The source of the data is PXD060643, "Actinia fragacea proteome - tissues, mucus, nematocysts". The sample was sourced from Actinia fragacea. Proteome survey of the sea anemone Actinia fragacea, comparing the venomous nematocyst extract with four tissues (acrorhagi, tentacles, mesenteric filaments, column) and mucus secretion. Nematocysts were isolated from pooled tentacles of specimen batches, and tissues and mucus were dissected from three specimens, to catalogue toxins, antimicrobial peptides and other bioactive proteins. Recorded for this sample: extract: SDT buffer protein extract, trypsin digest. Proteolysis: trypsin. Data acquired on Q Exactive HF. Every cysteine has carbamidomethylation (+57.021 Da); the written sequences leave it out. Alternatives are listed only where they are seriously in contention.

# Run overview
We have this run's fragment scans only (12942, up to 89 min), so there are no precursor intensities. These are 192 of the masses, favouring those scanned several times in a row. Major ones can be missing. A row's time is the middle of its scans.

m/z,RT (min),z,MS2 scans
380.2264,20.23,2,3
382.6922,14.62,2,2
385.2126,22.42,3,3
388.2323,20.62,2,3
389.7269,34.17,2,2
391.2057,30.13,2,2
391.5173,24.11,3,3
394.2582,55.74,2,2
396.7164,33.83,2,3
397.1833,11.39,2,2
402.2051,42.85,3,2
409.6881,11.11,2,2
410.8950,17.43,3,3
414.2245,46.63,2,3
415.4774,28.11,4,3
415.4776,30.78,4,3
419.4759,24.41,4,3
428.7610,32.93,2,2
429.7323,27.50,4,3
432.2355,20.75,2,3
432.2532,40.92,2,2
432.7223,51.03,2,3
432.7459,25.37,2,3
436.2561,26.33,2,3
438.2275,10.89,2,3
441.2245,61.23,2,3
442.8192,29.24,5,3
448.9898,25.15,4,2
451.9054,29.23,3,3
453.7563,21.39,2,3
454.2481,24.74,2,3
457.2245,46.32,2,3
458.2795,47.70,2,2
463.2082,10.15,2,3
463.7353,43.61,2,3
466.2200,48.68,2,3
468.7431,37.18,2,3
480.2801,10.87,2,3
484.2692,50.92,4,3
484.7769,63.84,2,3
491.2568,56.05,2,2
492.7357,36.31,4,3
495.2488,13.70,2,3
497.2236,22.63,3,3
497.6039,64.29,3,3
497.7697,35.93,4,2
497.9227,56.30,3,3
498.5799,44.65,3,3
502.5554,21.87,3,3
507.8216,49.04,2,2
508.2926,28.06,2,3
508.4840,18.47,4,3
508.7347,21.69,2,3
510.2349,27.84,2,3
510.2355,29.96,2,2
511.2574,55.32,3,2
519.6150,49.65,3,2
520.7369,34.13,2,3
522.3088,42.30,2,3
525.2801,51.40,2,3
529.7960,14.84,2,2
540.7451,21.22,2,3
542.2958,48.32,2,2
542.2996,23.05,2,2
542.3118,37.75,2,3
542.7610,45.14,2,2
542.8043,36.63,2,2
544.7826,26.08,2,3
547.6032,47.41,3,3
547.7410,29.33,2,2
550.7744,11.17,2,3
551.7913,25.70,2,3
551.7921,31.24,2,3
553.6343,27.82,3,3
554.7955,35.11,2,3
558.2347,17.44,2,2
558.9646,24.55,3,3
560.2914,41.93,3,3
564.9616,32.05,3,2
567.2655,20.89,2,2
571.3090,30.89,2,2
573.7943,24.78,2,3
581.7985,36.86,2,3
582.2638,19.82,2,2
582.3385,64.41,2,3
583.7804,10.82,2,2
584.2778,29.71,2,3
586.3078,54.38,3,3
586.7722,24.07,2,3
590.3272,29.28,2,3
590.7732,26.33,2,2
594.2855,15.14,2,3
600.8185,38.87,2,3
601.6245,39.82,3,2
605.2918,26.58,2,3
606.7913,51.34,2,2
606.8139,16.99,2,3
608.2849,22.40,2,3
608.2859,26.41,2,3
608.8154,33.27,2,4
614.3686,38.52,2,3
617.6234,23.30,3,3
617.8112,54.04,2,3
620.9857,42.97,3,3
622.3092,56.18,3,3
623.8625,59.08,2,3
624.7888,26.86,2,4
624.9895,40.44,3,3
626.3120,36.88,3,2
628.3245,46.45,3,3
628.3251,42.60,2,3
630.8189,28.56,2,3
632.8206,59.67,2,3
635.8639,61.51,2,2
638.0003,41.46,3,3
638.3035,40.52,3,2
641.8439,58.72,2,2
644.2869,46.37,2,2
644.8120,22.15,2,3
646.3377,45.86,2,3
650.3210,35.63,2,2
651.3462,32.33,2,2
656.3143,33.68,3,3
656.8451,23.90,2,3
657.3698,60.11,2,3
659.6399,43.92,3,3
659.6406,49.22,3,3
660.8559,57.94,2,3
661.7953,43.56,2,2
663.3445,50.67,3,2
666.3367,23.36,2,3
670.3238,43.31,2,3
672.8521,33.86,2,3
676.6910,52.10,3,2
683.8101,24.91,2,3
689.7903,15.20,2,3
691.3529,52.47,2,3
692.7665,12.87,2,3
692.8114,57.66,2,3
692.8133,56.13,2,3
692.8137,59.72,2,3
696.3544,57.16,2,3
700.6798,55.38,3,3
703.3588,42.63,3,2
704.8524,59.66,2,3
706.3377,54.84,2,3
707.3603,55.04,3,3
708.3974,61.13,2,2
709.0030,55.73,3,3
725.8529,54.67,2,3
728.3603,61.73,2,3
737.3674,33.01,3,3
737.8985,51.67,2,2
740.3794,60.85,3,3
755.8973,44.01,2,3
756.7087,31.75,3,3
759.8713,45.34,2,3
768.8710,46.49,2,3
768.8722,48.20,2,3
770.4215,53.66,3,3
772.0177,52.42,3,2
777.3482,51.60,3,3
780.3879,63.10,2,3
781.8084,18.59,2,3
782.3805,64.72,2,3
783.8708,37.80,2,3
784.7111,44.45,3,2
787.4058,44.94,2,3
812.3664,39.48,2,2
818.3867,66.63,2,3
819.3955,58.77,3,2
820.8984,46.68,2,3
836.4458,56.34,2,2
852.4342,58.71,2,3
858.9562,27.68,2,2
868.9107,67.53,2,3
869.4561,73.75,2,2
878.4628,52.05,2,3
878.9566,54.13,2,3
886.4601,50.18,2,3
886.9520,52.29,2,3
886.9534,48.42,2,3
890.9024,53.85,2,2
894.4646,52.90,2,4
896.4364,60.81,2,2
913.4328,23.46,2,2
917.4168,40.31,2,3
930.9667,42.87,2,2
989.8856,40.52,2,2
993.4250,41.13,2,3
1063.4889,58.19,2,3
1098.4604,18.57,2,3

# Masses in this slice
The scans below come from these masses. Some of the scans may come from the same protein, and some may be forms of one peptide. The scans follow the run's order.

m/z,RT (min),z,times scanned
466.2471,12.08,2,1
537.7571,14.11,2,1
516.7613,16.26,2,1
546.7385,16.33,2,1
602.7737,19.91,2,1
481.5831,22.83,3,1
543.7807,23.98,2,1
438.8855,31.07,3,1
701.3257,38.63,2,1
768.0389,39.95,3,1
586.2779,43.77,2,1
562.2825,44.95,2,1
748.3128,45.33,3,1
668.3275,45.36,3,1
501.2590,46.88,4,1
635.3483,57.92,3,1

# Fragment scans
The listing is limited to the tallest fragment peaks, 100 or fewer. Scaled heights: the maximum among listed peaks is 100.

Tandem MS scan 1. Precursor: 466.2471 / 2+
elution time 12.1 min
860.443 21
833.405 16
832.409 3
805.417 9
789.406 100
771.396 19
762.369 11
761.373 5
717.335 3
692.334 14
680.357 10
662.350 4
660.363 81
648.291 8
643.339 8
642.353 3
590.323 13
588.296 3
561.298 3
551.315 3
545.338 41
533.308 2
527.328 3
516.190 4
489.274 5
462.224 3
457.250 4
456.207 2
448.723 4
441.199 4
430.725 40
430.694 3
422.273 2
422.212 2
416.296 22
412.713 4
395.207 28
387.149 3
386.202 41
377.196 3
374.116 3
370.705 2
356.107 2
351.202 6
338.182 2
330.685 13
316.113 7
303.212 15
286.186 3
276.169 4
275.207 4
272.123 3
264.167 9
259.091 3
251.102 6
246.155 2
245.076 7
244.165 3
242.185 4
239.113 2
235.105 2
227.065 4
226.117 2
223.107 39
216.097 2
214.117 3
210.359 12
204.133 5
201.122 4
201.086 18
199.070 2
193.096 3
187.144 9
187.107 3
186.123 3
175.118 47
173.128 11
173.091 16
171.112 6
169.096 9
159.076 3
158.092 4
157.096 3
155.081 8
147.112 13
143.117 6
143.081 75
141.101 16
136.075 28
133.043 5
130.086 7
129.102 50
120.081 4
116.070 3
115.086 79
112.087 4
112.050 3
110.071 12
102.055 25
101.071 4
Candidate sequences: {"AAEDELKR": "99%"}
Source protein: Tropomyosin-like (LOC116303629, A0A6P8IPS3, Actinia tenebrosa)
Ion assignments:
| m/z | ion |
|---|---|
| 175.118 | y1 |
| 303.212 | y2 |
| 416.296 | y3 |
| 545.338 | y4 |
| 660.363 | y5 |
| 330.685 | y5^2 |
| 789.406 | y6 |
| 395.207 | y6^2 |
| 860.443 | y7 |
| 430.725 | y7^2 |
| 143.081 | b2 |
| 272.123 | b3 |
| 387.149 | b4 |
| 516.190 | b5 |
| 158.092 | y1-17 |
| 286.186 | y2-17 |
| 527.328 | y4-18 |
| 264.167 | y4-18^2 |
| 642.353 | y5-18 |
| 643.339 | y5-17 |
| 771.396 | y6-18 |
| 386.202 | y6-18^2 |
| 422.212 | y7-17^2 |
| 115.086 | a2 |
| 173.091 | AE-28 internal |
| 201.086 | AE internal |
| 227.065 | ED-18 internal |
| 242.185 | LK internal |
| 245.076 | ED internal |
| 316.113 | AED internal |
| 356.107 | EDE-18 internal |
| 374.116 | EDE internal |
| 102.055 | Imm-E |
| 112.087 | Imm-R-17 |

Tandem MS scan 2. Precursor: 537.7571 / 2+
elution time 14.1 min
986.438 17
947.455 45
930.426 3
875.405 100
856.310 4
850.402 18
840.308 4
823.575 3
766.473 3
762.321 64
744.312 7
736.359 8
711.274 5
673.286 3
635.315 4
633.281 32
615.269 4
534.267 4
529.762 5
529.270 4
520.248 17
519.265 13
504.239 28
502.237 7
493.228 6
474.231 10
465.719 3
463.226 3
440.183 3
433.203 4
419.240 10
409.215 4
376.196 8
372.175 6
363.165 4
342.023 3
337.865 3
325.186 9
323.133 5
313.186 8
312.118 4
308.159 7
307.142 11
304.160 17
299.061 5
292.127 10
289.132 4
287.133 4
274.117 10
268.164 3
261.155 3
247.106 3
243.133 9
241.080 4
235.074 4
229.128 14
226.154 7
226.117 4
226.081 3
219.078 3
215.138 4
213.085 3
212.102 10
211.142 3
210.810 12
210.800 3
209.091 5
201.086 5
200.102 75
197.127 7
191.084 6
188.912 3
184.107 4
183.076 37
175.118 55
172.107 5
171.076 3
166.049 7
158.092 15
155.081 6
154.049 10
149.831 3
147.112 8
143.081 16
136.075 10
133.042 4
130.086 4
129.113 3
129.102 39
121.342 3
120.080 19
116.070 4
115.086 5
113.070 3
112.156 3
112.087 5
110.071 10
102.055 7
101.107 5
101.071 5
Candidate sequences: {"AQLEEAEER": "99%"}
Source protein: Tropomyosin-like (LOC116303629, A0A6P8IPS3, Actinia tenebrosa)
Ion assignments:
| m/z | ion |
|---|---|
| 175.118 | y1 |
| 304.160 | y2 |
| 433.203 | y3 |
| 504.239 | y4 |
| 633.281 | y5 |
| 762.321 | y6 |
| 875.405 | y7 |
| 502.237 | y8^2 |
| 200.102 | b2 |
| 313.186 | b3 |
| 158.092 | y1-17 |
| 287.133 | y2-17 |
| 615.269 | y5-18 |
| 744.312 | y6-18 |
| 986.438 | y8-17 |
| 493.228 | y8-18^2 |
| 183.076 | b2-17 |
| 172.107 | a2 |
| 201.086 | EA internal |
| 215.138 | LE-28 internal |
| 243.133 | LE internal |
| 372.175 | LEE internal |
| 101.071 | Imm-Q |
| 102.055 | Imm-E |
| 112.087 | Imm-R-17 |
| 129.113 | Imm-R |

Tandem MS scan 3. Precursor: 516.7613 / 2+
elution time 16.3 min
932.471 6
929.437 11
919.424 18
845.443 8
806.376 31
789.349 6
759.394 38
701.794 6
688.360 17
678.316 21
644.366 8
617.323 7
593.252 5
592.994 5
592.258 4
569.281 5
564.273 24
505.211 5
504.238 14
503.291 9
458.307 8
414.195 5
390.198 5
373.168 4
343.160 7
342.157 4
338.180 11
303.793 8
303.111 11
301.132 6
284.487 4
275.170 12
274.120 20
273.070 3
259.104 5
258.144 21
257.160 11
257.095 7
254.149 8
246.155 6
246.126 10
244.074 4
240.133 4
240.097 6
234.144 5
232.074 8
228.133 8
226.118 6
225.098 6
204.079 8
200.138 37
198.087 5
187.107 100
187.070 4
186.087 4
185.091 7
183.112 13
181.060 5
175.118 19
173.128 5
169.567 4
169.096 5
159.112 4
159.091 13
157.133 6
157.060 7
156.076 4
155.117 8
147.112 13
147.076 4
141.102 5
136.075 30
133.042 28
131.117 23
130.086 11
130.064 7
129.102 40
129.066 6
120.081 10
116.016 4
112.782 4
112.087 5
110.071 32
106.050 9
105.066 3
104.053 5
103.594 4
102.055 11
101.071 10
Candidate sequences: {"ICAALNDQK": "99%"}
Source protein: Methyltransferase-like protein 27 (LOC116301139, A0A6P8IHB2, Actinia tenebrosa)
Ion assignments:
| m/z | ion |
|---|---|
| 147.112 | y1 |
| 275.170 | y2 |
| 390.198 | y3 |
| 504.238 | y4 |
| 617.323 | y5 |
| 688.360 | y6 |
| 759.394 | y7 |
| 919.424 | y8 |
| 274.120 | b2 |
| 129.102 | y1-18 |
| 130.086 | y1-17 |
| 257.160 | y2-18 |
| 258.144 | y2-17 |
| 373.168 | y3-17 |
| 246.126 | a2 |
| 101.071 | Imm-Q |
| 133.042 | Imm-C(cam) |

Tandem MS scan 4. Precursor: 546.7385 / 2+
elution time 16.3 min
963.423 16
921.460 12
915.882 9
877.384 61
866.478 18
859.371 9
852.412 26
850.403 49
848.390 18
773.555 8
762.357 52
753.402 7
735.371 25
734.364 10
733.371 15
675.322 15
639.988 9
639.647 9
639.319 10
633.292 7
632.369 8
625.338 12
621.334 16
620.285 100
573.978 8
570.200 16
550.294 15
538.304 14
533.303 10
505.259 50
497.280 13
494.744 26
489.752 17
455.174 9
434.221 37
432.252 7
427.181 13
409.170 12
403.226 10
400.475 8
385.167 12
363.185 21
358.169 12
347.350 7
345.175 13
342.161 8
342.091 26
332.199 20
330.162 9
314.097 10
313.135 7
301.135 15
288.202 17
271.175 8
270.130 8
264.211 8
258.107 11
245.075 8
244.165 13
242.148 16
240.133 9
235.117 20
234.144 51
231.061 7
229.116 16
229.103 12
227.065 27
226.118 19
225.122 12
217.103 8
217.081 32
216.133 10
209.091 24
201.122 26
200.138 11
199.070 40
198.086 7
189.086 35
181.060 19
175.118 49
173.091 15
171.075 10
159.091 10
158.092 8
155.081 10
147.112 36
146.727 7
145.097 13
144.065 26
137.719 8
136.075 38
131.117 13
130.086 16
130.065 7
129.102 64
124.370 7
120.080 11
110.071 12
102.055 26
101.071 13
Candidate sequences: {"EDDLDAAESK": "99%"}
Source protein: Tropomyosin-like (LOC116303629, A0A6P8IPS3, Actinia tenebrosa)
Ion assignments:
| m/z | ion |
|---|---|
| 147.112 | y1 |
| 234.144 | y2 |
| 363.185 | y3 |
| 434.221 | y4 |
| 505.259 | y5 |
| 620.285 | y6 |
| 733.371 | y7 |
| 848.390 | y8 |
| 963.423 | y9 |
| 245.075 | b2 |
| 129.102 | y1-18 |
| 130.086 | y1-17 |
| 216.133 | y2-18 |
| 345.175 | y3-18 |
| 227.065 | b2-18 |
| 342.091 | b3-18 |
| 455.174 | b4-18 |
| 570.200 | b5-18 |
| 102.055 | a1 |
| 217.081 | a2 |
| 258.107 | DAA internal |

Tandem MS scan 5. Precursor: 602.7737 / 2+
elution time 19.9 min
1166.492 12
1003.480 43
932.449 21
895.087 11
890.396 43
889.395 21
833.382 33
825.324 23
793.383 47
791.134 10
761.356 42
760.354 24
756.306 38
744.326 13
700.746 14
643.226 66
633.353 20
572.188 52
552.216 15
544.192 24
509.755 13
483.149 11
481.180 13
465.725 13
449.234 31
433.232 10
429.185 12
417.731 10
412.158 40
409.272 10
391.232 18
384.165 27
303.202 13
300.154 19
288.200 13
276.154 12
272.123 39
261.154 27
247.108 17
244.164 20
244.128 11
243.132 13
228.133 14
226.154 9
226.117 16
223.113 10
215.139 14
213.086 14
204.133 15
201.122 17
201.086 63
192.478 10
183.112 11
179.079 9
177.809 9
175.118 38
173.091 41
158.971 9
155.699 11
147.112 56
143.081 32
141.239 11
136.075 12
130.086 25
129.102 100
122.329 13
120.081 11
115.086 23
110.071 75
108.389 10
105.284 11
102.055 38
Candidate sequences: no confident match

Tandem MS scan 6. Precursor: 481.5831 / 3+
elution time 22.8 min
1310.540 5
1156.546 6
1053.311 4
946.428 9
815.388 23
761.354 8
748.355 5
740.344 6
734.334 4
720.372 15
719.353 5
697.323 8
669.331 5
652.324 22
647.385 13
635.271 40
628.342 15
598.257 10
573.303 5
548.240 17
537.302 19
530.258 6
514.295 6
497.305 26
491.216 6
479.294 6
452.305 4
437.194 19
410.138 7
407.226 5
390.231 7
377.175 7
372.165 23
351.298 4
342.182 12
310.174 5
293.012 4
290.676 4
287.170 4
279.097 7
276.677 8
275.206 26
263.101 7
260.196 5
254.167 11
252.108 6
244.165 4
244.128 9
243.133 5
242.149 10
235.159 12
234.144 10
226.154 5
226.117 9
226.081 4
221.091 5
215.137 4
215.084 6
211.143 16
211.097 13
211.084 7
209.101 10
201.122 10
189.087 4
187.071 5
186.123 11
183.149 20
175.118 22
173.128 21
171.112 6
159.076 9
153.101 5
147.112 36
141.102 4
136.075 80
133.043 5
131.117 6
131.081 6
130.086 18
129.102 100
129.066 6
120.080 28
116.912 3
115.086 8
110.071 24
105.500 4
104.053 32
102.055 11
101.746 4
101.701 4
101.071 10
Candidate sequences: {"TGKPIMYDFDKK": "99%"}
Source protein: Serine hydroxymethyltransferase (LOC116295461, A0A6P8HUZ8, Actinia tenebrosa)
Ion assignments:
| m/z | ion |
|---|---|
| 147.112 | y1 |
| 275.206 | y2 |
| 390.231 | y3 |
| 537.302 | y4 |
| 652.324 | y5 |
| 815.388 | y6 |
| 946.428 | y7 |
| 530.258 | y8^2 |
| 159.076 | b2 |
| 287.170 | b3 |
| 497.305 | b5 |
| 628.342 | b6 |
| 129.102 | y1-18 |
| 130.086 | y1-17 |
| 479.294 | b5-18 |
| 131.081 | a2 |
| 342.182 | PIM internal |
| 410.138 | MYD internal |
| 104.053 | Imm-M |
| 120.080 | Imm-F |
| 136.075 | Imm-Y |

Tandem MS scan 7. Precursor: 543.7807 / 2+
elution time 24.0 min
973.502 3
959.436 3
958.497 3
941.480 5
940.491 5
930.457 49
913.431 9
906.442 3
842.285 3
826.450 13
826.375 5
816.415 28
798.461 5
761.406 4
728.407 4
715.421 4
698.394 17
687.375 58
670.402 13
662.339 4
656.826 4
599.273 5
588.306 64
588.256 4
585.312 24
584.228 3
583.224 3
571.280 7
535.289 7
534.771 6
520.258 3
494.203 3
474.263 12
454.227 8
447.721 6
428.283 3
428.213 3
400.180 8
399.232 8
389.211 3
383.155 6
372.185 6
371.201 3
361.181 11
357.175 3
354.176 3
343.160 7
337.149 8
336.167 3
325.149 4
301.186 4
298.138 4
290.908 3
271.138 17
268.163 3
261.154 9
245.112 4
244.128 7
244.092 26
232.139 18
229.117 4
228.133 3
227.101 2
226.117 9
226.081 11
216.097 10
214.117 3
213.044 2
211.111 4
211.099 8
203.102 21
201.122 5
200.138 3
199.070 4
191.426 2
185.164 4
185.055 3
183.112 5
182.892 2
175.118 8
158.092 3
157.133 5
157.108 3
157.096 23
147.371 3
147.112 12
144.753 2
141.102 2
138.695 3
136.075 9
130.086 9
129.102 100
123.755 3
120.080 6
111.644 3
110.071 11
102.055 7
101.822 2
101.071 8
Candidate sequences: {"GVNEVNLEGR": "99%"}
Source protein: Uncharacterized protein LOC116301762 (LOC116301762, A0A6P8IJX0, Actinia tenebrosa)
Ion assignments:
| m/z | ion |
|---|---|
| 175.118 | y1 |
| 232.139 | y2 |
| 361.181 | y3 |
| 474.263 | y4 |
| 588.306 | y5 |
| 687.375 | y6 |
| 816.415 | y7 |
| 930.457 | y8 |
| 157.096 | b2 |
| 271.138 | b3 |
| 400.180 | b4 |
| 157.108 | y1-18 |
| 158.092 | y1-17 |
| 571.280 | y5-17 |
| 913.431 | y8-17 |
| 383.155 | b4-17 |
| 129.102 | a2 |
| 372.185 | a4 |
| 534.771 | precursor-18^2 |
| 200.138 | NL-28 internal |
| 201.122 | EV-28 internal |
| 214.117 | VN internal |
| 216.097 | NE-28 internal |
| 226.081 | NE-18 internal |
| 228.133 | NL internal |
| 229.117 | EV internal |
| 244.092 | NE internal |
| 325.149 | VNE-18 internal |
| 343.160 | VNE internal |
| 357.175 | NLE internal |
| 102.055 | Imm-E |

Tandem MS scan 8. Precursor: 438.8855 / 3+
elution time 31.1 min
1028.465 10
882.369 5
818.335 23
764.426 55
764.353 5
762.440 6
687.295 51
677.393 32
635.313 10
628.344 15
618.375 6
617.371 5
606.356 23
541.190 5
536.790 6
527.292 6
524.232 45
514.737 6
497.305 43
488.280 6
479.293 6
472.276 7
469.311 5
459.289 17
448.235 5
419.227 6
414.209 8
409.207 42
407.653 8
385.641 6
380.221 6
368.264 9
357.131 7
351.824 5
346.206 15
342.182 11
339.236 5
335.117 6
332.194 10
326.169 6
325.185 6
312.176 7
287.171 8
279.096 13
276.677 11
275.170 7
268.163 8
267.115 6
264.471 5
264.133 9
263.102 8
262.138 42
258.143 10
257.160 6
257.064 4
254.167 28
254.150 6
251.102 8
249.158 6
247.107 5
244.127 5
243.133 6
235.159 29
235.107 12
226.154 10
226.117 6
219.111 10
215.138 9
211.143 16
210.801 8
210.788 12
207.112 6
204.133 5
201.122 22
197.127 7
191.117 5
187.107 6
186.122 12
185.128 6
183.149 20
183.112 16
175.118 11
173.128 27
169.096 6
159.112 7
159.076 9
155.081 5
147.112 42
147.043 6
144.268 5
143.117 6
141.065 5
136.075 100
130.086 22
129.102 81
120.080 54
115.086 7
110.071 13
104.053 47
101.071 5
Against scan 6, the neutral mass is about 128.09 Da lighter. Shared peaks include scan 6's b2, b3, b5, b6 and y1. Shifted by that mass: that scan's y3 to 262.138 (y2 here), y4 to 409.207 (y3 here), y5 to 524.232 (y4 here), y6 to 687.295 (y5 here), y7 to 818.335 (y6 here).
Candidate sequences: {"TGKPIMYDFDK": "99%"}
Source protein: Serine hydroxymethyltransferase (LOC116295461, A0A6P8HUZ8, Actinia tenebrosa)
Ion assignments:
| m/z | ion |
|---|---|
| 147.112 | y1 |
| 262.138 | y2 |
| 409.207 | y3 |
| 524.232 | y4 |
| 687.295 | y5 |
| 818.335 | y6 |
| 1028.465 | y8 |
| 514.737 | y8^2 |
| 159.076 | b2 |
| 287.171 | b3 |
| 497.305 | b5 |
| 249.158 | b5^2 |
| 628.344 | b6 |
| 129.102 | y1-18 |
| 130.086 | y1-17 |
| 244.127 | y2-18 |
| 141.065 | b2-18 |
| 479.293 | b5-18 |
| 469.311 | a5 |
| 183.149 | PI-28 internal |
| 186.122 | GK internal |
| 211.143 | PI internal |
| 226.154 | KP internal |
| 235.107 | DF-28 internal |
| 251.102 | YD-28 internal |
| 263.102 | DF internal |
| 279.096 | YD internal |
| 339.236 | KPI internal |
| 342.182 | PIM internal |
| 541.190 | YDFD internal |
| 104.053 | Imm-M |
| 120.080 | Imm-F |
| 136.075 | Imm-Y |

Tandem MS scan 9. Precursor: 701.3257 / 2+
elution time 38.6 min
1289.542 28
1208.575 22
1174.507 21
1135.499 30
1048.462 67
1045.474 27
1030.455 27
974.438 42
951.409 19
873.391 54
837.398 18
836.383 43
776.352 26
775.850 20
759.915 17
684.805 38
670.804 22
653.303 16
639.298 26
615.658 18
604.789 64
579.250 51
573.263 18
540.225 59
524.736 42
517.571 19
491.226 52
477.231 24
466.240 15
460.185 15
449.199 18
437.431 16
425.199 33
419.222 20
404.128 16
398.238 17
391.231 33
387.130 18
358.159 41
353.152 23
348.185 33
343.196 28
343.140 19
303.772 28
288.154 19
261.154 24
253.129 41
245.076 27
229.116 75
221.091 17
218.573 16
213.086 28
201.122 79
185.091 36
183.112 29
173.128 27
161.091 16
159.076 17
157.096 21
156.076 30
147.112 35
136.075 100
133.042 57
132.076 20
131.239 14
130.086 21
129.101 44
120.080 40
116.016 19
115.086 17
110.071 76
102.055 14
Candidate sequences: {"LNEATGYIDYDK": "90%"}
Source protein: Serine hydroxymethyltransferase (LOC116295461, A0A6P8HUZ8, Actinia tenebrosa)
Ion assignments:
| m/z | ion |
|---|---|
| 147.112 | y1 |
| 425.199 | y3 |
| 540.225 | y4 |
| 653.303 | y5 |
| 873.391 | y7 |
| 974.438 | y8 |
| 1045.474 | y9 |
| 1174.507 | y10 |
| 129.101 | y1-18 |
| 130.086 | y1-17 |
| 579.250 | y10-17^2 |
| 449.199 | GYID internal |
| 102.055 | Imm-E |
| 136.075 | Imm-Y |

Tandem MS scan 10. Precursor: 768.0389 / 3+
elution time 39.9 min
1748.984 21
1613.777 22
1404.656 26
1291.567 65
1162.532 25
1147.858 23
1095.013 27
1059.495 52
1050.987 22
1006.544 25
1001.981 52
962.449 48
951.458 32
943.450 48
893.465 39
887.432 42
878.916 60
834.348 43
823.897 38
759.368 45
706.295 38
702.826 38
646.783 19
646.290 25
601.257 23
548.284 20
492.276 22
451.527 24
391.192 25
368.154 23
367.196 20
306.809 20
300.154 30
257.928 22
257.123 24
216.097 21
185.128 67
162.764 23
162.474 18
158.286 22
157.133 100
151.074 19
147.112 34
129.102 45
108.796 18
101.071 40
Candidate sequences: {"LADTQQQLIEAEKQADESER": "90%"}
Source protein: Tropomyosin-like (LOC116303629, A0A6P8IPS3, Actinia tenebrosa)
Ion assignments:
| m/z | ion |
|---|---|
| 391.192 | y3 |
| 706.295 | y6 |
| 834.348 | y7 |
| 962.449 | y8 |
| 1162.532 | y10 |
| 1291.567 | y11 |
| 646.290 | y11^2 |
| 1404.656 | y12 |
| 702.826 | y12^2 |
| 759.368 | y13^2 |
| 887.432 | y15^2 |
| 951.458 | y16^2 |
| 1001.981 | y17^2 |
| 1059.495 | y18^2 |
| 1095.013 | y19^2 |
| 185.128 | b2 |
| 300.154 | b3 |
| 878.916 | y15-17^2 |
| 1050.987 | y18-17^2 |
| 157.133 | a2 |
| 257.123 | QQ internal |
| 101.071 | Imm-Q |

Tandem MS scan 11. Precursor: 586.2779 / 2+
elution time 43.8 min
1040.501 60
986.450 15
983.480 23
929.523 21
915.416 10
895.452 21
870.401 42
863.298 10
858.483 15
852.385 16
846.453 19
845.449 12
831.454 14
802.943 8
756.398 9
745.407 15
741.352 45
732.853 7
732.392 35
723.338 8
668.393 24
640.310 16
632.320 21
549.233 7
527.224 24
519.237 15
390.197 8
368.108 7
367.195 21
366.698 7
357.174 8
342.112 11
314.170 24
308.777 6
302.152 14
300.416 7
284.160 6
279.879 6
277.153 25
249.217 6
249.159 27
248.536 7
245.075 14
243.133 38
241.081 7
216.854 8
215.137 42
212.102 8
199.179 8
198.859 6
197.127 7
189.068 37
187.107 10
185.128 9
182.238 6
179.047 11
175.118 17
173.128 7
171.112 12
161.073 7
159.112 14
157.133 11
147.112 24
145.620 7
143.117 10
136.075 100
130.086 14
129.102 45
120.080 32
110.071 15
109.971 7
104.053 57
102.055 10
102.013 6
Candidate sequences: none found

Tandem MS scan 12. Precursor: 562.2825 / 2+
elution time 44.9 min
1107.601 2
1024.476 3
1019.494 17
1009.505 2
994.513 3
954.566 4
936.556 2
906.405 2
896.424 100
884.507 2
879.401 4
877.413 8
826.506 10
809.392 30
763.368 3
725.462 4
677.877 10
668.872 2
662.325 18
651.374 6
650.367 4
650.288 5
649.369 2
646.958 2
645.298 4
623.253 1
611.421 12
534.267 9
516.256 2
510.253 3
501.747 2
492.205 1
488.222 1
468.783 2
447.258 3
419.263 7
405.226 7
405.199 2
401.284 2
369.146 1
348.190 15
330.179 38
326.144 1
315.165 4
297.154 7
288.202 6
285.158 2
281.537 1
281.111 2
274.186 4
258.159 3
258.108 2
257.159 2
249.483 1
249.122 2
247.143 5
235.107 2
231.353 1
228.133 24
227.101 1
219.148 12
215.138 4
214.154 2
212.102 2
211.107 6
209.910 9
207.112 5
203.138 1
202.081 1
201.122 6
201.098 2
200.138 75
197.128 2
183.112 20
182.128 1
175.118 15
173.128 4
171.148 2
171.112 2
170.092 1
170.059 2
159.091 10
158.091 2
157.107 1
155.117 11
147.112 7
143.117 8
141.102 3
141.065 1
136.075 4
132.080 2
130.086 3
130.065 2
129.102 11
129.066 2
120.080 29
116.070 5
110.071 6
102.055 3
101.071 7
Candidate sequences: {"NLSFQEMVR": "99%"}
Source protein: Ribokinase (LOC116291087, A0A6P8HC99, Actinia tenebrosa)
Ion assignments:
| m/z | ion |
|---|---|
| 175.118 | y1 |
| 274.186 | y2 |
| 405.226 | y3 |
| 534.267 | y4 |
| 662.325 | y5 |
| 809.392 | y6 |
| 405.199 | y6^2 |
| 896.424 | y7 |
| 1009.505 | y8 |
| 228.133 | b2 |
| 315.165 | b3 |
| 157.107 | y1-18 |
| 158.091 | y1-17 |
| 257.159 | y2-17 |
| 516.256 | y4-18 |
| 645.298 | y5-17 |
| 879.401 | y7-17 |
| 211.107 | b2-17 |
| 297.154 | b3-18 |
| 200.138 | a2 |
| 173.128 | LS-28 internal |
| 183.112 | LS-18 internal |
| 201.122 | LS internal |
| 207.112 | SF-28 internal |
| 235.107 | SF internal |
| 258.108 | QE internal |
| 330.179 | LSF-18 internal |
| 348.190 | LSF internal |
| 492.205 | SFQE internal |
| 101.071 | Imm-Q |
| 102.055 | Imm-E |
| 120.080 | Imm-F |

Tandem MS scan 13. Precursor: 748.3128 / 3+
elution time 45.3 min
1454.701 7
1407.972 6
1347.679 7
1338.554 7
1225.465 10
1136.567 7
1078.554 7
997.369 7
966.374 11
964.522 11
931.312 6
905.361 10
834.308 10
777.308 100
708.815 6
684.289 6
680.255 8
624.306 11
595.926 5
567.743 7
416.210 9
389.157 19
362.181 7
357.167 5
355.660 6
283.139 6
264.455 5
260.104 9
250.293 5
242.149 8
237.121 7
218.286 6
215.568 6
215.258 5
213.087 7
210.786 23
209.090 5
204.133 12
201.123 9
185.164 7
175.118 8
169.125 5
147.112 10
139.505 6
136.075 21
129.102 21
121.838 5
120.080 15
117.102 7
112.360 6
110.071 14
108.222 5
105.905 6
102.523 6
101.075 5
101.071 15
Candidate sequences: {"VCPTCSEYLDLQPGQCCR": "90%"}
Source protein: Uncharacterized protein LOC116296511 (LOC116296511, A0A6P8HYL2, Actinia tenebrosa)
Ion assignments:
| m/z | ion |
|---|---|
| 175.118 | y1 |
| 680.255 | y5 |
| 777.308 | y6 |
| 389.157 | y6^2 |
| 905.361 | y7 |
| 260.104 | b2 |
| 834.308 | b7 |
| 997.369 | b8 |
| 1338.554 | b11 |
| 283.139 | QPG internal |
| 101.071 | Imm-Q |
| 136.075 | Imm-Y |

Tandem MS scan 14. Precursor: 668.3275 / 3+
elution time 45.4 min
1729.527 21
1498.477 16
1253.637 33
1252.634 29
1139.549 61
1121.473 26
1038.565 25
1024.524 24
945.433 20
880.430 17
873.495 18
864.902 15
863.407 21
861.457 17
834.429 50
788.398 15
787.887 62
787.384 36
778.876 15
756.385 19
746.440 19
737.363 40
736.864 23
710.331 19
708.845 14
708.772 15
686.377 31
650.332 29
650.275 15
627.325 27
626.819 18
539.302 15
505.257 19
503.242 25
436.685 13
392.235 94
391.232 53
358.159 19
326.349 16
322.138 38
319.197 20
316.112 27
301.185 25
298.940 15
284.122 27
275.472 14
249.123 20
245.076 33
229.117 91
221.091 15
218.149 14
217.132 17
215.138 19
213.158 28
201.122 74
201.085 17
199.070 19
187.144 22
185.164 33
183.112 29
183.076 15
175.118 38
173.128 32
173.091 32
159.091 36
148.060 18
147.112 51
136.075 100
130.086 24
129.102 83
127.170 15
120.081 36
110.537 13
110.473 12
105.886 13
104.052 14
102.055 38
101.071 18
Candidate sequences: {"LN[+0.9840]EATGYIDYDKLGETAK selected as M+1": "90%"}
Source protein: Serine hydroxymethyltransferase (LOC116295461, A0A6P8HUZ8, Actinia tenebrosa)
Ion assignments:
| m/z | ion |
|---|---|
| 147.112 | y1 |
| 218.149 | y2 |
| 319.197 | y3 |
| 505.257 | y5 |
| 746.440 | y7 |
| 861.457 | y8 |
| 1024.524 | y9 |
| 1139.549 | y10 |
| 1252.634 | y11 |
| 626.819 | y11^2 |
| 736.864 | y13^2 |
| 787.384 | y14^2 |
| 229.117 | b2 |
| 358.159 | b3 |
| 863.407 | b8 |
| 129.102 | y1-18 |
| 130.086 | y1-17 |
| 301.185 | y3-18 |
| 778.876 | y14-17^2 |
| 201.122 | a2 |
| 316.112 | N[+0.9840]EA internal |
| 322.138 | TGY internal |
| 102.055 | Imm-E |
| 136.075 | Imm-Y |
| 627.325 | y11^2 M+1 |
| 737.363 | y13^2 M+1 |
| 787.887 | y14^2 M+1 |
| 1253.637 | y11 M+1 |

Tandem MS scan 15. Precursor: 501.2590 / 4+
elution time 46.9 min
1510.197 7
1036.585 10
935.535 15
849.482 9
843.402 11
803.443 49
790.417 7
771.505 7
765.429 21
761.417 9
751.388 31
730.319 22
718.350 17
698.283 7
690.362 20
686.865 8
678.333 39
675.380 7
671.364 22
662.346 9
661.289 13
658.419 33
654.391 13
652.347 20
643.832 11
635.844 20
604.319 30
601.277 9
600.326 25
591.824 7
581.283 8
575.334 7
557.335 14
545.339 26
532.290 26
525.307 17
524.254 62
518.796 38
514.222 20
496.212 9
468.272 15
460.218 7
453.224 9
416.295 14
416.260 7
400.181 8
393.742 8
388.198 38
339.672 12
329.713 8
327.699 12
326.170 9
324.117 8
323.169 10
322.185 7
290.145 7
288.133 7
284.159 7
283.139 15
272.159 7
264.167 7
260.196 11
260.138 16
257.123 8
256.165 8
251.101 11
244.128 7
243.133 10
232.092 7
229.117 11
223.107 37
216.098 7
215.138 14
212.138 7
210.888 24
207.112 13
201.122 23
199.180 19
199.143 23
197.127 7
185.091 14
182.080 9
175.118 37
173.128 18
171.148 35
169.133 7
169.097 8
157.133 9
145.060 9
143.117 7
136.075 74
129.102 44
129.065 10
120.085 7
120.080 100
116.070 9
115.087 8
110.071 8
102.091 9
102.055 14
Candidate sequences: {"SGSPANFAAYTGLLKPHDR": "99%"}
Source protein: Serine hydroxymethyltransferase (LOC116295461, A0A6P8HUZ8, Actinia tenebrosa)
Ion assignments:
| m/z | ion |
|---|---|
| 175.118 | y1 |
| 290.145 | y2 |
| 524.254 | y4 |
| 652.347 | y5 |
| 765.429 | y6 |
| 935.535 | y8 |
| 468.272 | y8^2 |
| 1036.585 | y9 |
| 518.796 | y9^2 |
| 600.326 | y10^2 |
| 635.844 | y11^2 |
| 671.364 | y12^2 |
| 145.060 | b2 |
| 232.092 | b3 |
| 400.181 | b5 |
| 514.222 | b6 |
| 661.289 | b7 |
| 496.212 | b6-18 |
| 272.159 | TGL internal |
| 283.139 | PAN internal |
| 110.071 | Imm-H |
| 120.080 | Imm-F |
| 136.075 | Imm-Y |

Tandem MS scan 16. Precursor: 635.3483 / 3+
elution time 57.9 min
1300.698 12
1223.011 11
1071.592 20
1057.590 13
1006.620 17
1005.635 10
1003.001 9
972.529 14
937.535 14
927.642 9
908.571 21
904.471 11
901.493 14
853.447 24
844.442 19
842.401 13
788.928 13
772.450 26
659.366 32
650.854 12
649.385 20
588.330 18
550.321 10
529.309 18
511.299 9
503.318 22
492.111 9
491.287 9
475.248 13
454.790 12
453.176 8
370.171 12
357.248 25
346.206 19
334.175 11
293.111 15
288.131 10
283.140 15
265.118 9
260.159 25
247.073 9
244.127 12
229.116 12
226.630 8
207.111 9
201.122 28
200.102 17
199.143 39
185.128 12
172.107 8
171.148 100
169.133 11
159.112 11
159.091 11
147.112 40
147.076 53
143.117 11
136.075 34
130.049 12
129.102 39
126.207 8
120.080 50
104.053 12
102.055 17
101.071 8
Candidate sequences: {"VVEYIDKGVEIALEAQK": "99%"}
Source protein: Serine hydroxymethyltransferase (LOC116295461, A0A6P8HUZ8, Actinia tenebrosa)
Ion assignments:
| m/z | ion |
|---|---|
| 147.112 | y1 |
| 346.206 | y3 |
| 475.248 | y4 |
| 588.330 | y5 |
| 659.366 | y6 |
| 772.450 | y7 |
| 901.493 | y8 |
| 1057.590 | y10 |
| 1300.698 | y12 |
| 650.854 | y12^2 |
| 788.928 | y14^2 |
| 853.447 | y15^2 |
| 199.143 | b2 |
| 904.471 | b8 |
| 129.102 | y1-18 |
| 844.442 | y15-18^2 |
| 171.148 | a2 |
| 101.071 | Imm-Q |
| 102.055 | Imm-E |
| 136.075 | Imm-Y |

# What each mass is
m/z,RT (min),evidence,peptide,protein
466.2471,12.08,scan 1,AAEDELKR,Tropomyosin-like (A0A6P8IPS3)
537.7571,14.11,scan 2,AQLEEAEER,Tropomyosin-like (A0A6P8IPS3)
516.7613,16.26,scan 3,ICAALNDQK,Methyltransferase-like protein 27 (A0A6P8IHB2)
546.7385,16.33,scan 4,EDDLDAAESK,Tropomyosin-like (A0A6P8IPS3)
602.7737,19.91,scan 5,unknown,-
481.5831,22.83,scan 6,TGKPIMYDFDKK,Serine hydroxymethyltransferase (A0A6P8HUZ8)
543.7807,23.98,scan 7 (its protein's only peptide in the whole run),GVNEVNLEGR,Uncharacterized protein LOC116301762 (A0A6P8IJX0) (rests on one peptide)
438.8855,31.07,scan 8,TGKPIMYDFDK,Serine hydroxymethyltransferase (A0A6P8HUZ8)
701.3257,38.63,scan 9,LNEATGYIDYDK,Serine hydroxymethyltransferase (A0A6P8HUZ8)
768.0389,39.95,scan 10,LADTQQQLIEAEKQADESER,Tropomyosin-like (A0A6P8IPS3)
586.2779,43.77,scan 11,unknown,-
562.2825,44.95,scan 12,NLSFQEMVR,Ribokinase (A0A6P8HC99)
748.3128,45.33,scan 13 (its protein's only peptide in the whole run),VCPTCSEYLDLQPGQCCR,Uncharacterized protein LOC116296511 (A0A6P8HYL2) (rests on one peptide)
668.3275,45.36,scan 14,LN[+0.9840]EATGYIDYDKLGETAK selected as M+1,Serine hydroxymethyltransferase (A0A6P8HUZ8)
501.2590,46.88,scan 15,SGSPANFAAYTGLLKPHDR,Serine hydroxymethyltransferase (A0A6P8HUZ8)
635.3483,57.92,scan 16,VVEYIDKGVEIALEAQK,Serine hydroxymethyltransferase (A0A6P8HUZ8)

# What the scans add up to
- Scans 1, 2, 4 and 10: 4 peptides of Tropomyosin-like (LOC116303629, A0A6P8IPS3, Actinia tenebrosa). These scans cover residues 24-31, 54-83 and 188-196 of its 242 residues.
- Scans 6, 8, 9, 14, 15 and 16: 6 peptides of Serine hydroxymethyltransferase (LOC116295461, A0A6P8HUZ8, Actinia tenebrosa). These scans cover residues 132-150, 187-204, 293-304 and 434-450 of its 495 residues.